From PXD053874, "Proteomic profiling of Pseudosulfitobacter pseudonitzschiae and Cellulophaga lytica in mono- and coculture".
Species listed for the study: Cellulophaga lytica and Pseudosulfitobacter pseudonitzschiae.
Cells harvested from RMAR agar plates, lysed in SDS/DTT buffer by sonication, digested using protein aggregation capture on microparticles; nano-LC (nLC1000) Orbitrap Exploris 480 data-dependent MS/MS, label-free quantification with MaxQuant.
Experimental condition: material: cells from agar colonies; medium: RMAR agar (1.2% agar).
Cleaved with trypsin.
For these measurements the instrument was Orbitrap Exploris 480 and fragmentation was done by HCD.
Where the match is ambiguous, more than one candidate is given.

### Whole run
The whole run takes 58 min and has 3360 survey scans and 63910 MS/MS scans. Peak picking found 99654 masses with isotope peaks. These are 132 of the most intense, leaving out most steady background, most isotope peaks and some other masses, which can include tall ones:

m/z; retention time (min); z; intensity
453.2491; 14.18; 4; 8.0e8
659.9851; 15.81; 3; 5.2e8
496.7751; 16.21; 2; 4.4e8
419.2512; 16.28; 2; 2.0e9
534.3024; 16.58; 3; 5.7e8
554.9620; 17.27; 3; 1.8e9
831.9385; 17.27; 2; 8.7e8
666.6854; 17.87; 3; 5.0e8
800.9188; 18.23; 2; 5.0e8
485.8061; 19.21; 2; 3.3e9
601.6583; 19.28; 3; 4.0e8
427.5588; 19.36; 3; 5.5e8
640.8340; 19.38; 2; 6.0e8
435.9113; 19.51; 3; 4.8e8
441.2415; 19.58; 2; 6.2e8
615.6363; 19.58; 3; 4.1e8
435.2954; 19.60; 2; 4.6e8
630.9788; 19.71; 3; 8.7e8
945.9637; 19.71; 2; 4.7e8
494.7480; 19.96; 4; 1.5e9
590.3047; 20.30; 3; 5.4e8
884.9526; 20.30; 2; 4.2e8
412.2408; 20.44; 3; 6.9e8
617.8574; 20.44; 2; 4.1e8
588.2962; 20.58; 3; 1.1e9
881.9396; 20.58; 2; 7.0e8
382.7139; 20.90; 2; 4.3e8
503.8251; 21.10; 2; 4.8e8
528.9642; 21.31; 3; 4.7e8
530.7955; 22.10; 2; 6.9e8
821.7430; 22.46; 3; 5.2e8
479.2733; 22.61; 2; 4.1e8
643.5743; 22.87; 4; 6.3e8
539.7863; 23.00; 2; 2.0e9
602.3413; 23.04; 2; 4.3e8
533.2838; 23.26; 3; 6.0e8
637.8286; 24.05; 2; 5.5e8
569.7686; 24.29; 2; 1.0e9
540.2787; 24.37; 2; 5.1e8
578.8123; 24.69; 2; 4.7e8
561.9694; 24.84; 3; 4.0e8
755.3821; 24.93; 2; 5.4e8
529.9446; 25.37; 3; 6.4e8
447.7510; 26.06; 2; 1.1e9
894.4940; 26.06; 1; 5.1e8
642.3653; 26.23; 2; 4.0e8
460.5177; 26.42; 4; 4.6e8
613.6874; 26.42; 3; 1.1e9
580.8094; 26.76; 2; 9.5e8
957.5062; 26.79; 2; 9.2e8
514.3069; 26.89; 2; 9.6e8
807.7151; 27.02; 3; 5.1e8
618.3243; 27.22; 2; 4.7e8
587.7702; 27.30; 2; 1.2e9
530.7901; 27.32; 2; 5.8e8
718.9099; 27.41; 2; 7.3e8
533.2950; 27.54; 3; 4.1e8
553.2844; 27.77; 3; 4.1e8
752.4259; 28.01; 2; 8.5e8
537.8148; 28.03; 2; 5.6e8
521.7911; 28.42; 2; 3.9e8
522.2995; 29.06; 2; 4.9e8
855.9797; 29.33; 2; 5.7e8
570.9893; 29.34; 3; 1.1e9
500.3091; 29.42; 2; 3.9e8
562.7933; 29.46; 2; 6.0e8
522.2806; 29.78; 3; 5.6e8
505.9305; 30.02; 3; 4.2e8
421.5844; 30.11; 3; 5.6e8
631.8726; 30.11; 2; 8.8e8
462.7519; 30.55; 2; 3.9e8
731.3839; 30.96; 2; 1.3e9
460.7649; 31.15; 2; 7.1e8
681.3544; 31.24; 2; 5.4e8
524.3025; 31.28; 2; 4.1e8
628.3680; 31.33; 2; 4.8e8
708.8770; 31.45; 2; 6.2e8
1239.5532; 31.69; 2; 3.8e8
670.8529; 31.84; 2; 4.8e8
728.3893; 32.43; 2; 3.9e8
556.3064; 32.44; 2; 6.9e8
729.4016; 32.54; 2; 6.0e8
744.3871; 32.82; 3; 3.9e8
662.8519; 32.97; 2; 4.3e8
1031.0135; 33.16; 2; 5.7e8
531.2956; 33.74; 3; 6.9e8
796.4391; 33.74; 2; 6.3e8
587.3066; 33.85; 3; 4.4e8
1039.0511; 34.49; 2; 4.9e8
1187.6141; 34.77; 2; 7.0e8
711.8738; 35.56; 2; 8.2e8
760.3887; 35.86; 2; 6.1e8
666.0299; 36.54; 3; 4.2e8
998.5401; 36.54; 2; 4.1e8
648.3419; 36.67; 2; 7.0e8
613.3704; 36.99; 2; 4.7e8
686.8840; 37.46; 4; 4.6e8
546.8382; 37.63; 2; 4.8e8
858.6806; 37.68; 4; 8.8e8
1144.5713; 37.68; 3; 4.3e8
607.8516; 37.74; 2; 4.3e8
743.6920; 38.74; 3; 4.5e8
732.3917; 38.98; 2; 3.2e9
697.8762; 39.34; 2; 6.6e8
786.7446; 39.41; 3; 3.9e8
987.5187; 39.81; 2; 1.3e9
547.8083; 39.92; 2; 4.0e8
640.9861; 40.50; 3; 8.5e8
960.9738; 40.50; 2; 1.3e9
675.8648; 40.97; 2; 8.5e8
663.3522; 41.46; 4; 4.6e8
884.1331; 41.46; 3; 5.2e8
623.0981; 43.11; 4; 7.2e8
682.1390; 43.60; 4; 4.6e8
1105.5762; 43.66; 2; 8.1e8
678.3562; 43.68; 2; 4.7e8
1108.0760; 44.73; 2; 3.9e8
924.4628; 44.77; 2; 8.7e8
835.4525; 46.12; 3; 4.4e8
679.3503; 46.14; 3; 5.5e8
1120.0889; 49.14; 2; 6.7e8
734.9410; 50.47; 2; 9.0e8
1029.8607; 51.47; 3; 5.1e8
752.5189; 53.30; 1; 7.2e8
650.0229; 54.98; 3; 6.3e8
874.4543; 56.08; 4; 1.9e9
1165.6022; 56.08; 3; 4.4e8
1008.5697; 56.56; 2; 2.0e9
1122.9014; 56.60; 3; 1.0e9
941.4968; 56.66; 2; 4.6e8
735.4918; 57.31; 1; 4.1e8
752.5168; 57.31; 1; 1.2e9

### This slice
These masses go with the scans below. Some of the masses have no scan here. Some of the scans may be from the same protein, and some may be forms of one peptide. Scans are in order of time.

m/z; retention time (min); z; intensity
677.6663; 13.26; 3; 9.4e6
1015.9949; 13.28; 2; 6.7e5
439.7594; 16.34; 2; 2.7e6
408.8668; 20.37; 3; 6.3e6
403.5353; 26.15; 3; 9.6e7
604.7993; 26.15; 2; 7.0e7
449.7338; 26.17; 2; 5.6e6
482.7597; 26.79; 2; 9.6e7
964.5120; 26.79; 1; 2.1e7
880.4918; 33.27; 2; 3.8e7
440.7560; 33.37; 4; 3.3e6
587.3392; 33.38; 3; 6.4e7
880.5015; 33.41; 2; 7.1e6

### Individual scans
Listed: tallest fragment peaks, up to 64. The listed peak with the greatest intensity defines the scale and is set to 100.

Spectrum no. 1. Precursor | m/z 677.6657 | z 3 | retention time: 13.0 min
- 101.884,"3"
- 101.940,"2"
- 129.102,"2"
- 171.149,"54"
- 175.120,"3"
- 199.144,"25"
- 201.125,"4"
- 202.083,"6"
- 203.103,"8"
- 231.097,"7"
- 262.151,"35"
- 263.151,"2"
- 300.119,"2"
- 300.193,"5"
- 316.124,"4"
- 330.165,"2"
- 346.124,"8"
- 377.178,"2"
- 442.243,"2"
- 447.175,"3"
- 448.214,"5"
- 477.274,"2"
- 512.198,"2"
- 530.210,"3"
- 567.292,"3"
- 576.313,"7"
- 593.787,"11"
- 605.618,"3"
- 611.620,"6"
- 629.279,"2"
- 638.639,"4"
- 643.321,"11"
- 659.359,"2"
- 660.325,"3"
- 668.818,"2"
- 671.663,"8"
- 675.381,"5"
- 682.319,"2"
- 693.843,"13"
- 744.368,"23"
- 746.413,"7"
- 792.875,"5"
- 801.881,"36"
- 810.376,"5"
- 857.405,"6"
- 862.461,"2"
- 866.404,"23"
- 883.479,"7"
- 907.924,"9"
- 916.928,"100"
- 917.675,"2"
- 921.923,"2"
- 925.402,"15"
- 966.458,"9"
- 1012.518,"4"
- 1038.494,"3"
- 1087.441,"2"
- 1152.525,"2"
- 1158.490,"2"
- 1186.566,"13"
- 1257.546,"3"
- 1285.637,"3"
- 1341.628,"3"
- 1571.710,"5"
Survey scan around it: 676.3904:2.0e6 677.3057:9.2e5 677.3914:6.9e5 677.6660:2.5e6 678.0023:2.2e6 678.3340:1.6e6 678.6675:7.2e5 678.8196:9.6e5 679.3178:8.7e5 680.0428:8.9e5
Candidate: VVTEDTTVC[+71.0371]EHAVKADSR
P(correct): 90%
Interpreted peaks: 171.15 -> a2; 175.12 -> y1; 199.14 -> b2; 201.13 -> internal-VT; 203.10 -> internal-TT; 231.10 -> internal-TE; 262.15 -> y2; 300.19 -> b3; 330.17 -> internal-VTE; 346.12 -> internal-TED; 377.18 -> y3; 442.24 -> y8++; 447.18 -> internal-TEDT; 448.21 -> y4; 576.31 -> y5; 593.79 -> y10++; 611.62 -> y16+++; 643.32 -> y11++; 671.66 -> precursor-H2O+++; 675.38 -> y6; 693.84 -> y12++; 744.37 -> y13++; 746.41 -> y7; 792.88 -> y14-H2O++; 801.88 -> y14++; 857.41 -> y15-H2O++; 866.40 -> y15++; 883.48 -> y8; 907.92 -> y16-H2O++; 916.93 -> y16++; 966.46 -> y17++; 1012.52 -> y9; 1186.57 -> y10; 1285.64 -> y11

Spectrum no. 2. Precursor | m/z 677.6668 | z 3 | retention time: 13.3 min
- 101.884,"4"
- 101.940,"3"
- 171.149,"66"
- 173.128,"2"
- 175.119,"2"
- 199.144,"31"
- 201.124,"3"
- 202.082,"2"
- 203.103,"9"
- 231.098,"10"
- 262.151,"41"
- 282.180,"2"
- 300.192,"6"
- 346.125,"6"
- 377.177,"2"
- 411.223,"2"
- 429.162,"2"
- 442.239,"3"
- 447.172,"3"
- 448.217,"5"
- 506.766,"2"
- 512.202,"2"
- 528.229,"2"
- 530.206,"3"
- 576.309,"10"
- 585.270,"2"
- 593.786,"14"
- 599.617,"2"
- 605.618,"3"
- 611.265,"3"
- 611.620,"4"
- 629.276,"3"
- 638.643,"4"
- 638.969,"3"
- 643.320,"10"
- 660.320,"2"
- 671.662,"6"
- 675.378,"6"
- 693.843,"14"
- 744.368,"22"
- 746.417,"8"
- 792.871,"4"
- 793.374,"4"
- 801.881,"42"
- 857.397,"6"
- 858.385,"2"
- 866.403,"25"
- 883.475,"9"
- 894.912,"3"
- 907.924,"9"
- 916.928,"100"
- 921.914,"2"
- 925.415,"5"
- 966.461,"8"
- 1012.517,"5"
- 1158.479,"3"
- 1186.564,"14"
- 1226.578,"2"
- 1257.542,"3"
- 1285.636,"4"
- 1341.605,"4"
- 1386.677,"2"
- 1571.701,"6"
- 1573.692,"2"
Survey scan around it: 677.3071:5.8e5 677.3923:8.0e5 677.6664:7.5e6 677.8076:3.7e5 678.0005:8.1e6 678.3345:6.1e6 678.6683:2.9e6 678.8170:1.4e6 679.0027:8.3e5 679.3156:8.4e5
The same precursor as scan 1 and at about the same time. The peaks in common include that scan's y11++, y12++, y13++, y14++, y15++, y16++, y16+++ and y17++.
Candidate: VVTEDTTVC[+71.0371]EHAVKADSR
P(correct): 90%
Interpreted peaks: 171.15 -> a2; 173.13 -> internal-VT-CO; 175.12 -> y1; 199.14 -> b2; 201.12 -> internal-VT; 203.10 -> internal-TT; 231.10 -> internal-TE; 262.15 -> y2; 282.18 -> b3-H2O; 300.19 -> b3; 346.13 -> internal-TED; 377.18 -> y3; 411.22 -> b4-H2O; 442.24 -> y8++; 447.17 -> internal-TEDT; 448.22 -> y4; 506.77 -> y9++; 576.31 -> y5; 585.27 -> y10-NH3++; 593.79 -> y10++; 611.62 -> y16+++; 643.32 -> y11++; 671.66 -> precursor-H2O+++; 675.38 -> y6; 693.84 -> y12++; 744.37 -> y13++; 746.42 -> y7; 792.87 -> y14-H2O++; 793.37 -> y14-NH3++; 801.88 -> y14++; 857.40 -> y15-H2O++; 866.40 -> y15++; 883.48 -> y8; 907.92 -> y16-H2O++; 916.93 -> y16++; 966.46 -> y17++; 1012.52 -> y9; 1186.56 -> y10; 1285.64 -> y11; 1386.68 -> y12

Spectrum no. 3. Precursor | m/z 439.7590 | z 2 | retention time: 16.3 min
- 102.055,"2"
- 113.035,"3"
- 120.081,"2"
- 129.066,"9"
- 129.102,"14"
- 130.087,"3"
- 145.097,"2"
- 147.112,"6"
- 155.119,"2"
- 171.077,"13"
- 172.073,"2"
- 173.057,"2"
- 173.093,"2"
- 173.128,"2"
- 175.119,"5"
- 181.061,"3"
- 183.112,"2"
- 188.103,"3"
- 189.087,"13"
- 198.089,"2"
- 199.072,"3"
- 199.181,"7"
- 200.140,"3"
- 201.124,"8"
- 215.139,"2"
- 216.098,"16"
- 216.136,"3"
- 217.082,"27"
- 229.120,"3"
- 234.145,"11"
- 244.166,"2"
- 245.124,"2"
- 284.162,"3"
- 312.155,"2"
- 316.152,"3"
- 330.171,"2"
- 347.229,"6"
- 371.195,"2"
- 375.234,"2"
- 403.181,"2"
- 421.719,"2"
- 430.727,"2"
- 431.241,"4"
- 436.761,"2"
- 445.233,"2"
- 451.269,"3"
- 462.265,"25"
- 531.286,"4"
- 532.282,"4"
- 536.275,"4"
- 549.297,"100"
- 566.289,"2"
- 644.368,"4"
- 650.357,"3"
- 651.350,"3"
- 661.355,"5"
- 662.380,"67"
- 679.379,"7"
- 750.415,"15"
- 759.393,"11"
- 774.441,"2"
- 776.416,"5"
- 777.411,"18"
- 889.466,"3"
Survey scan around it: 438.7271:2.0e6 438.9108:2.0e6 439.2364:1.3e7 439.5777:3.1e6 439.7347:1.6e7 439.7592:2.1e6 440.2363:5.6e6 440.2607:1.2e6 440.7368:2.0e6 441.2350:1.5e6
Candidate: KALDYIR
P(correct): 90%
Interpreted peaks: 175.12 -> y1; 183.11 -> b2-NH3; 200.14 -> b2; 431.24 -> precursor-NH3++; 451.27 -> y3; 566.29 -> y4; 679.38 -> y5; 750.42 -> y6
Looks chimeric with: TDISSLSR, charge 2, m/z 439.73; its peaks: 217.08 -> b2; 375.23 -> y3; 462.27 -> y4; 549.30 -> y5; 662.38 -> y6; 777.41 -> y7

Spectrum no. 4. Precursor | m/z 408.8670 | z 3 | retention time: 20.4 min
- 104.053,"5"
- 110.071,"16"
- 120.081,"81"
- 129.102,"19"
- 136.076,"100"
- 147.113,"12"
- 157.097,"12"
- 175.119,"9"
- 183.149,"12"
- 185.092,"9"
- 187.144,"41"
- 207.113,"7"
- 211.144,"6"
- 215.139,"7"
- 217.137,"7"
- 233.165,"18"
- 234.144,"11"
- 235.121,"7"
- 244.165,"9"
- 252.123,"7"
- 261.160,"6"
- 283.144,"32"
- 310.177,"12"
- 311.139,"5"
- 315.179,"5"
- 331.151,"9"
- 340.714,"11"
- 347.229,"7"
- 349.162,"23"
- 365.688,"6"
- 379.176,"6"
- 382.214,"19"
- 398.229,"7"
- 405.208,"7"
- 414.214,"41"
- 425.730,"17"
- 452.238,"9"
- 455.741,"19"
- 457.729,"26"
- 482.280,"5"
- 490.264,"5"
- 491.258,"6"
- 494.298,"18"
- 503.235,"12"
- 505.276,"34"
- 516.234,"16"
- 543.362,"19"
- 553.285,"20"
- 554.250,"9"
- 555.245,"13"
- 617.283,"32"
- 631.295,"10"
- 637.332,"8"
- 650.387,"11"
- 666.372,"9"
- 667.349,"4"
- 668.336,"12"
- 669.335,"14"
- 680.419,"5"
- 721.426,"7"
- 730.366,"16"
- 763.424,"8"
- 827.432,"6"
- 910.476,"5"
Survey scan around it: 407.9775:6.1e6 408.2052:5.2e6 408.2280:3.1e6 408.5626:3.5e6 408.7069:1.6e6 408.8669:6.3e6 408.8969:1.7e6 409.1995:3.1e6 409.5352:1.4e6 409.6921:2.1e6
Candidate: YFSPLTHM[+15.9949]GR
P(correct): 99%
Interpreted peaks: 104.05 -> immonium M; 110.07 -> immonium H; 120.08 -> immonium F; 136.08 -> immonium Y; 157.10 -> internal-SP-CO; 175.12 -> y1; 183.15 -> internal-PL-CO; 185.09 -> internal-SP; 187.14 -> internal-LT-CO; 211.14 -> internal-PL; 215.14 -> internal-LT; 283.14 -> a2; 311.14 -> b2; 315.18 -> y3-CH4SO; 365.69 -> y6++; 379.18 -> y3; 382.21 -> y7-CH4SO++; 405.21 -> y7-H2O++; 414.21 -> y7++; 425.73 -> y8-CH4SO++; 452.24 -> y4-CH4SO; 457.73 -> y8++; 516.23 -> y4; 553.29 -> y5-CH4SO; 617.28 -> y5; 666.37 -> y6-CH4SO; 730.37 -> y6; 763.42 -> y7-CH4SO

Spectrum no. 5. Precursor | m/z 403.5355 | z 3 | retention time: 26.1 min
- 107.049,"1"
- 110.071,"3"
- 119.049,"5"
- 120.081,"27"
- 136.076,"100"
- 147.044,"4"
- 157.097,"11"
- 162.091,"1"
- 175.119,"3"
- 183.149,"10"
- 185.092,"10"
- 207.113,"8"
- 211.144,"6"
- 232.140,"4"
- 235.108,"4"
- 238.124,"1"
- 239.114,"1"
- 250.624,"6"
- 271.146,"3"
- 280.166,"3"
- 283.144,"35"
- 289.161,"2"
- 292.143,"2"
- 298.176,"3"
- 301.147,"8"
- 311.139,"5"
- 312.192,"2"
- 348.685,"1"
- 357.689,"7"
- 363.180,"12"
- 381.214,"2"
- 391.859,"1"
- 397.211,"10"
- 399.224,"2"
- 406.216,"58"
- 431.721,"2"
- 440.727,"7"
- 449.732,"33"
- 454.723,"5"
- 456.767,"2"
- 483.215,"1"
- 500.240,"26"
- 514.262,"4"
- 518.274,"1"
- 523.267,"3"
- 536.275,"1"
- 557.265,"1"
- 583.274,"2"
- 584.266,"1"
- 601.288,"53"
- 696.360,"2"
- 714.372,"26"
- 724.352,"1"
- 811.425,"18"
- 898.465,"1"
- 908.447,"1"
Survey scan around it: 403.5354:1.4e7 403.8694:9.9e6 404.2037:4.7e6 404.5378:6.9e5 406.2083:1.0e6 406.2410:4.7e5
Against scan 4, the neutral mass is about 15.99 Da lighter. The peaks in common include that scan's b2 and y1. Shifted by that mass, divided by the ion's charge: that scan's y3 to 363.18, y4 to 500.24, y5 to 601.29, y6 to 714.37, y6++ to 357.69.
Candidate: YFSPLTHMGR
P(correct): 99%
Interpreted peaks: 110.07 -> immonium H; 120.08 -> immonium F; 136.08 -> immonium Y; 157.10 -> internal-SP-CO; 175.12 -> y1; 183.15 -> internal-PL-CO; 185.09 -> internal-SP; 207.11 -> internal-FS-CO; 211.14 -> internal-PL; 232.14 -> y2; 235.11 -> internal-FS; 239.11 -> internal-TH; 250.62 -> y4++; 271.15 -> y7+++; 280.17 -> internal-SPL-H2O; 283.14 -> a2; 292.14 -> y5-H2O++; 298.18 -> internal-SPL; 301.15 -> y5++; 311.14 -> b2; 312.19 -> internal-PLT; 348.69 -> y6-H2O++; 357.69 -> y6++; 363.18 -> y3; 397.21 -> y7-H2O++; 399.22 -> internal-SPLT; 406.22 -> y7++; 440.73 -> y8-H2O++; 449.73 -> y8++; 483.22 -> y4-NH3; 500.24 -> y4; 514.26 -> y9-H2O++; 523.27 -> y9++; 583.27 -> y5-H2O; 584.27 -> y5-NH3; 601.29 -> y5; 696.36 -> y6-H2O; 714.37 -> y6; 811.43 -> y7

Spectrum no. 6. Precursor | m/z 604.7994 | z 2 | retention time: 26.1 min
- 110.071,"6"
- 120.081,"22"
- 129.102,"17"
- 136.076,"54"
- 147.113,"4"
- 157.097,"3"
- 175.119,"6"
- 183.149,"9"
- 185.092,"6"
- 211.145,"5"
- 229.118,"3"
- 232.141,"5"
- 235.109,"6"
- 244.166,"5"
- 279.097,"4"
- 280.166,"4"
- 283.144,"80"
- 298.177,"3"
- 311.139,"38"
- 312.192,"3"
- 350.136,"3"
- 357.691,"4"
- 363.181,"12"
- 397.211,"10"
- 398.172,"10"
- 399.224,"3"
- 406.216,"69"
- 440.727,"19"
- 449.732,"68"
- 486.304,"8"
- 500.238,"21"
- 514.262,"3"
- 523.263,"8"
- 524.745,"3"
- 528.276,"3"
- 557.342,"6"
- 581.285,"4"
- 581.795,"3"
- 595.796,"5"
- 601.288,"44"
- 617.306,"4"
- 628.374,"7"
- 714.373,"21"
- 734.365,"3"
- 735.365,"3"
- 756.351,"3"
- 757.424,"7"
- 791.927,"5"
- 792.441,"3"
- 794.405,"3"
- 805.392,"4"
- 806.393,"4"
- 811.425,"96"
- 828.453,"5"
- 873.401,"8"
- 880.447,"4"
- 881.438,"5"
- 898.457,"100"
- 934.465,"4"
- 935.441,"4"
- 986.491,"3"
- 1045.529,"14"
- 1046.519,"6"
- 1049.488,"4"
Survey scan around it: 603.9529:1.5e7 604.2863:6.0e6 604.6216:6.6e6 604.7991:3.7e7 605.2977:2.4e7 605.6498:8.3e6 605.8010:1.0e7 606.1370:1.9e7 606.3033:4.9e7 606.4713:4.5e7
Same neutral mass as scan 5, at another charge and at about the same time. Recurring here: scan 5's y4, y5, y6, y6++, y7, y7++, y8++ and y9++.
Candidate: YFSPLTHMGR
P(correct): 99%
Interpreted peaks: 110.07 -> immonium H; 120.08 -> immonium F; 136.08 -> immonium Y; 157.10 -> internal-SP-CO; 175.12 -> y1; 183.15 -> internal-PL-CO; 185.09 -> internal-SP; 211.15 -> internal-PL; 232.14 -> y2; 235.11 -> internal-FS; 280.17 -> internal-SPL-H2O; 283.14 -> a2; 298.18 -> internal-SPL; 311.14 -> b2; 312.19 -> internal-PLT; 357.69 -> y6++; 363.18 -> y3; 397.21 -> y7-H2O++; 398.17 -> b3; 399.22 -> internal-SPLT; 406.22 -> y7++; 440.73 -> y8-H2O++; 449.73 -> y8++; 500.24 -> y4; 514.26 -> y9-H2O++; 523.26 -> y9++; 595.80 -> precursor-H2O++; 601.29 -> y5; 714.37 -> y6; 794.41 -> y7-NH3; 811.43 -> y7; 880.45 -> y8-H2O; 881.44 -> y8-NH3; 898.46 -> y8; 1045.53 -> y9
Looks chimeric with: SGQKVEDELAEAAPLTR, charge 3, m/z 605.32; its peaks: 486.30 -> y4; 557.34 -> y5; 628.37 -> y6; 757.42 -> y7; 828.45 -> y8; 873.40 -> b8

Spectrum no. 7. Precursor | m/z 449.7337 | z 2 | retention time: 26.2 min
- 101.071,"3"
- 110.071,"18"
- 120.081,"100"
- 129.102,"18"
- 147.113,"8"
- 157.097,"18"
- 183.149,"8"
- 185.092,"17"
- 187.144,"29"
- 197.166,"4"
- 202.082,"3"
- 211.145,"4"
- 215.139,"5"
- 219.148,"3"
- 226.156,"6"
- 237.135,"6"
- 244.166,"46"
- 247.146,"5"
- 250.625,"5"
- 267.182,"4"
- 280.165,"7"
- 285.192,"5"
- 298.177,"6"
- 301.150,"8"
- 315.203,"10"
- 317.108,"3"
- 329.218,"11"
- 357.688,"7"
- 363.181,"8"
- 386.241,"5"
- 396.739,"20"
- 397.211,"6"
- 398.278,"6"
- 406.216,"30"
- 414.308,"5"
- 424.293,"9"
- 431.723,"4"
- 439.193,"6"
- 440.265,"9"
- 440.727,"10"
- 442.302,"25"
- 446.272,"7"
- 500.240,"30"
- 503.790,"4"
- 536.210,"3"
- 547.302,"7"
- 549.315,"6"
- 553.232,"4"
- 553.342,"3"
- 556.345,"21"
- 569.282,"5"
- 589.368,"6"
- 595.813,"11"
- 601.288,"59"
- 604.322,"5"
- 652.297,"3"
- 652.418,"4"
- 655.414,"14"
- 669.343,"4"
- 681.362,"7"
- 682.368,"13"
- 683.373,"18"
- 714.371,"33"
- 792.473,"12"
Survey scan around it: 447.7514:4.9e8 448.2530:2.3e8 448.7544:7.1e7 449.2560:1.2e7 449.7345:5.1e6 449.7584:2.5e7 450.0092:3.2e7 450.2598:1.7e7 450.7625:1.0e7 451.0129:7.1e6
Compared with scan 6, this peptide measures about 310.13 Da lighter. The two peak together, so the shorter may have broken off the longer in the ion source. The peaks in common include scan 6's y3, y4, y5, y6, y6++ and y7++.
Candidate: SPLTHMGR
P(correct): 98%
Interpreted peaks: 110.07 -> immonium H; 157.10 -> a2; 185.09 -> b2; 250.63 -> y4++; 280.17 -> b3-H2O; 298.18 -> b3; 301.15 -> y5++; 357.69 -> y6++; 363.18 -> y3; 397.21 -> y7-H2O++; 406.22 -> y7++; 440.73 -> precursor-H2O++; 500.24 -> y4; 601.29 -> y5; 714.37 -> y6

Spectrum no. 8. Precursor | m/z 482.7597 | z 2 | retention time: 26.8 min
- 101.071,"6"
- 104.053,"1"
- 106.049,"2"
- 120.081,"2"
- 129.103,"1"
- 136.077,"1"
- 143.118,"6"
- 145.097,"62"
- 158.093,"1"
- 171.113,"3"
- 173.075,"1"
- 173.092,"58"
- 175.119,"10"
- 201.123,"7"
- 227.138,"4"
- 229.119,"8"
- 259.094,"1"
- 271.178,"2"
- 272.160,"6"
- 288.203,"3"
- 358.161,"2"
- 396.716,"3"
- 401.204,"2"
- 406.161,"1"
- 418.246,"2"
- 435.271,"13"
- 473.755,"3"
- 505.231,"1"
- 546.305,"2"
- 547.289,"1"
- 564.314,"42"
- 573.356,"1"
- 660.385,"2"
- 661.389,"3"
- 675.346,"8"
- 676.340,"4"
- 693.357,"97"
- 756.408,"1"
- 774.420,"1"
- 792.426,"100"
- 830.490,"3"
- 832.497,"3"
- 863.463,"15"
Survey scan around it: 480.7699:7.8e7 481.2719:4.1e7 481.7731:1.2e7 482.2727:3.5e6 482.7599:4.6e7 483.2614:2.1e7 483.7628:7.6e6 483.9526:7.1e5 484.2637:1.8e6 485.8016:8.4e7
Candidate: TAVEEFIR
P(correct): 99%
Interpreted peaks: 120.08 -> immonium F; 143.12 -> internal-AV-CO; 145.10 -> a2; 158.09 -> y1-NH3; 171.11 -> internal-AV; 173.09 -> b2; 175.12 -> y1; 201.12 -> internal-VE-CO; 229.12 -> internal-VE; 259.09 -> internal-EE; 271.18 -> y2-NH3; 272.16 -> b3; 288.20 -> y2; 358.16 -> internal-VEE; 396.72 -> y6++; 401.20 -> b4; 406.16 -> internal-EEF; 418.25 -> y3-NH3; 435.27 -> y3; 473.76 -> precursor-H2O++; 505.23 -> internal-VEEF; 546.31 -> y4-H2O; 547.29 -> y4-NH3; 564.31 -> y4; 675.35 -> y5-H2O; 693.36 -> y5; 774.42 -> y6-H2O; 792.43 -> y6; 863.46 -> y7

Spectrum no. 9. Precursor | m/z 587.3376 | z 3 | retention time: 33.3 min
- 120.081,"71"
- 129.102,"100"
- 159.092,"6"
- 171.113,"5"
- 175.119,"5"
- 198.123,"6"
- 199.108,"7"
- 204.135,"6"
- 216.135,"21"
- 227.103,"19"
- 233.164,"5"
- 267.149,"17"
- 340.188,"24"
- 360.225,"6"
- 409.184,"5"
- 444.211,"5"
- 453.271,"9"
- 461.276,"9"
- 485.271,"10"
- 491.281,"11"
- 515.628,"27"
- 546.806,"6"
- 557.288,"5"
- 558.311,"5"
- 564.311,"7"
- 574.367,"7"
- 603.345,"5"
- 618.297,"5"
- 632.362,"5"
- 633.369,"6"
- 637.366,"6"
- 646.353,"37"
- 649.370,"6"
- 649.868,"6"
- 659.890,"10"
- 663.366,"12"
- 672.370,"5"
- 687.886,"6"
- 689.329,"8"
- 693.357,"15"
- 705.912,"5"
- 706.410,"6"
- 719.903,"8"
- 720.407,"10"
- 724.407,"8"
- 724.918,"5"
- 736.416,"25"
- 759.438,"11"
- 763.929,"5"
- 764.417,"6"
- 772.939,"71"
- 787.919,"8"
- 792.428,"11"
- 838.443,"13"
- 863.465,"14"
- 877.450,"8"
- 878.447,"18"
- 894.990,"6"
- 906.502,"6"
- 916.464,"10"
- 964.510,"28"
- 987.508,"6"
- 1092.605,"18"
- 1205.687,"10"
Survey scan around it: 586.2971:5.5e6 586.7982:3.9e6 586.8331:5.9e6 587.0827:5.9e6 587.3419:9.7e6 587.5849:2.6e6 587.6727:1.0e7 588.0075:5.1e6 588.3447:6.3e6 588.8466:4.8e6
Relative to scan 8, this peptide measures about 795.49 Da heavier. Recurring here: that scan's y1, y4, y5, y6 and y7.
Candidate: SKPEIIKTAVEEFIR
P(correct): 99%
Interpreted peaks: 120.08 -> immonium F; 175.12 -> y1; 198.12 -> b2-H2O; 199.11 -> b2-NH3; 216.14 -> b2; 340.19 -> internal-PEI; 453.27 -> internal-PEII; 515.63 -> y13+++; 546.81 -> y9++; 564.31 -> y4; 603.35 -> y10++; 659.89 -> y11++; 663.37 -> b12++; 693.36 -> y5; 724.41 -> y12++; 763.93 -> y13-H2O++; 764.42 -> y13-NH3++; 772.94 -> y13++; 792.43 -> y6; 863.47 -> y7; 964.51 -> y8; 1092.61 -> y9; 1205.69 -> y10
Looks chimeric with: AGLKDPNKPIGSFIFLGQTGVGK, charge 4, m/z 586.83; its peaks: 204.14 -> y2; 360.23 -> y4; 485.27 -> b5; 646.35 -> y7; 759.44 -> y8; 906.50 -> y9

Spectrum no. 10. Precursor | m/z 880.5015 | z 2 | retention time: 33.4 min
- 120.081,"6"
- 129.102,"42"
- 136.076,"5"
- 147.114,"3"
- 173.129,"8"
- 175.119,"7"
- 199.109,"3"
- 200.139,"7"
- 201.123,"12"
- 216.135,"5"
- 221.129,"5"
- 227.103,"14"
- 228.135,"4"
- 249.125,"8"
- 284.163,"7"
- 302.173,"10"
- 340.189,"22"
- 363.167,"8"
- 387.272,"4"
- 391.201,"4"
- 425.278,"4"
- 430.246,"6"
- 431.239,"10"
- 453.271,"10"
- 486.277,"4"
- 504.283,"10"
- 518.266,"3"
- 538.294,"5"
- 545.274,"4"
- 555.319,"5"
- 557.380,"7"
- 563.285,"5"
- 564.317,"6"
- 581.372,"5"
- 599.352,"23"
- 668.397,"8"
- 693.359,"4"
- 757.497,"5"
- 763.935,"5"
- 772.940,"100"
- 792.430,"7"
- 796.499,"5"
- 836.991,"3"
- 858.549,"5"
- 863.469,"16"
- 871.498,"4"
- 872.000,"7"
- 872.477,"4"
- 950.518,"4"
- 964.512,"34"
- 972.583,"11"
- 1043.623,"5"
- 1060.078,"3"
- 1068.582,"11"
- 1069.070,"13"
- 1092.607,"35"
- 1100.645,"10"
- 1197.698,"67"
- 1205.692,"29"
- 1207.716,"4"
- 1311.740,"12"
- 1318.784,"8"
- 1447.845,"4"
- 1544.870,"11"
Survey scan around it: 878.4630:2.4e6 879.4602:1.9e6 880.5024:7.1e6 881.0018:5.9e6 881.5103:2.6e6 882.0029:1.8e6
Same neutral mass as scan 9, at another charge and at about the same time. Shared peaks include scan 9's y4, y5, y6, y7, y8, y9, y10 and y13++.
Candidate: SKPEIIKTAVEEFIR
P(correct): 99%
Interpreted peaks: 120.08 -> immonium F; 175.12 -> y1; 199.11 -> b2-NH3; 216.14 -> b2; 227.10 -> internal-PE; 340.19 -> internal-PEI; 453.27 -> internal-PEII; 538.29 -> b5-NH3; 555.32 -> b5; 564.32 -> y4; 581.37 -> internal-PEIIK; 668.40 -> b6; 693.36 -> y5; 763.94 -> y13-H2O++; 772.94 -> y13++; 792.43 -> y6; 796.50 -> b7; 836.99 -> y14++; 863.47 -> y7; 871.50 -> precursor-H2O++; 872.00 -> precursor-NH3++; 964.51 -> y8; 1092.61 -> y9; 1205.69 -> y10; 1318.78 -> y11; 1544.87 -> y13
Looks chimeric with: TVTFNPGANTTVGIVIR, charge 2, m/z 880.49; its peaks: 201.12 -> b2; 302.17 -> b3; 387.27 -> y3; 557.38 -> y5; 563.29 -> b5; 757.50 -> y7; 972.58 -> y9; 1043.62 -> y10; 1100.65 -> y11; 1197.70 -> y12; 1311.74 -> y13

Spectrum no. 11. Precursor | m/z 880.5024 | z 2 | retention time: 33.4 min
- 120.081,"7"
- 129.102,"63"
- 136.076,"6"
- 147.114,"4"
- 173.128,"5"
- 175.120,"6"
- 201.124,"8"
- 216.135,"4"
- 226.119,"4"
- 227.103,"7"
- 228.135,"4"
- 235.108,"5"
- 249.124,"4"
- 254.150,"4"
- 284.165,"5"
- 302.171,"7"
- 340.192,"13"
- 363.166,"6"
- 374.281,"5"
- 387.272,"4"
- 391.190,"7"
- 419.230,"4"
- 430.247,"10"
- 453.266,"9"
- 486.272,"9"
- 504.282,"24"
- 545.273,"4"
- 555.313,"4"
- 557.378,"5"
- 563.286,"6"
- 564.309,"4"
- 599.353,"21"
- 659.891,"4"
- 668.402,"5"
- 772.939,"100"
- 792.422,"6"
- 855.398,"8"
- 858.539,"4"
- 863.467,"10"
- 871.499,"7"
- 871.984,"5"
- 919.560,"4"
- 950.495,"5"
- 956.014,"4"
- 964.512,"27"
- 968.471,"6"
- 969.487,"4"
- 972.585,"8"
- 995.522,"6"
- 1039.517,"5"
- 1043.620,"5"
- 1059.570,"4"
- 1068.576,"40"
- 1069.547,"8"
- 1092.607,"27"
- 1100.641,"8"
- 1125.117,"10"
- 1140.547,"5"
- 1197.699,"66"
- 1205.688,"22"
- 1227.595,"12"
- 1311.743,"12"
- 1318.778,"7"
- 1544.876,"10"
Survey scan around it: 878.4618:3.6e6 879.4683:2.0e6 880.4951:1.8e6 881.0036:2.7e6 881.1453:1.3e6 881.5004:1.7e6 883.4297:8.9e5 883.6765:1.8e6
Same neutral mass as scan 9, at another charge and at about the same time. Shared peaks include that scan's y4, y6, y7, y8, y9, y10, y11++ and y13++.
Candidate: SKPEIIKTAVEEFIR
P(correct): 99%
Interpreted peaks: 120.08 -> immonium F; 175.12 -> y1; 216.14 -> b2; 555.31 -> b5; 564.31 -> y4; 659.89 -> y11++; 668.40 -> b6; 772.94 -> y13++; 792.42 -> y6; 863.47 -> y7; 871.50 -> precursor-H2O++; 871.98 -> precursor-NH3++; 964.51 -> y8; 1092.61 -> y9; 1205.69 -> y10; 1318.78 -> y11; 1544.88 -> y13
Looks chimeric with: TVTFNPGANTTVGIVIR, charge 2, m/z 880.49; its peaks: 201.12 -> b2; 302.17 -> b3; 387.27 -> y3; 557.38 -> y5; 563.29 -> b5; 858.54 -> y8; 972.59 -> y9; 1043.62 -> y10; 1100.64 -> y11; 1197.70 -> y12; 1311.74 -> y13

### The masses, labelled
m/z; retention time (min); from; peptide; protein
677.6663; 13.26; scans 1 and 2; VVTEDTTVC[+71.0371]EHAVKADSR; Linalool 8-monooxygenase (F0RI21)
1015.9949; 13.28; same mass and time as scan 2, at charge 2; VVTEDTTVC[+71.0371]EHAVKADSR; Linalool 8-monooxygenase (F0RI21)
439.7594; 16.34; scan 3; KALDYIR; Linalool 8-monooxygenase (F0RI21)
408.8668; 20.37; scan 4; YFSPLTHM[+15.9949]GR; Linalool 8-monooxygenase (F0RI21)
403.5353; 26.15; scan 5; YFSPLTHMGR; Linalool 8-monooxygenase (F0RI21)
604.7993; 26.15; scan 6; YFSPLTHMGR; Linalool 8-monooxygenase (F0RI21)
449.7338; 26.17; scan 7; SPLTHMGR; Linalool 8-monooxygenase (F0RI21)
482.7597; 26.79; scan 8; TAVEEFIR; Linalool 8-monooxygenase (F0RI21)
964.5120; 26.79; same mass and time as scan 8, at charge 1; TAVEEFIR; Linalool 8-monooxygenase (F0RI21)
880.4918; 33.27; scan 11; SKPEIIKTAVEEFIR; Linalool 8-monooxygenase (F0RI21)
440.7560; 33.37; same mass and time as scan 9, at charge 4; SKPEIIKTAVEEFIR; Linalool 8-monooxygenase (F0RI21)
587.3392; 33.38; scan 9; SKPEIIKTAVEEFIR; Linalool 8-monooxygenase (F0RI21)
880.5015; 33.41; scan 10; SKPEIIKTAVEEFIR; Linalool 8-monooxygenase (F0RI21)

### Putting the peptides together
- Scans 1, 2, 3, 4, 5, 6, 7, 8, 9, 10 and 11: 6 peptides of Linalool 8-monooxygenase (Celly_2485, F0RI21). These scans cover residues 241-290 of its 385 residues.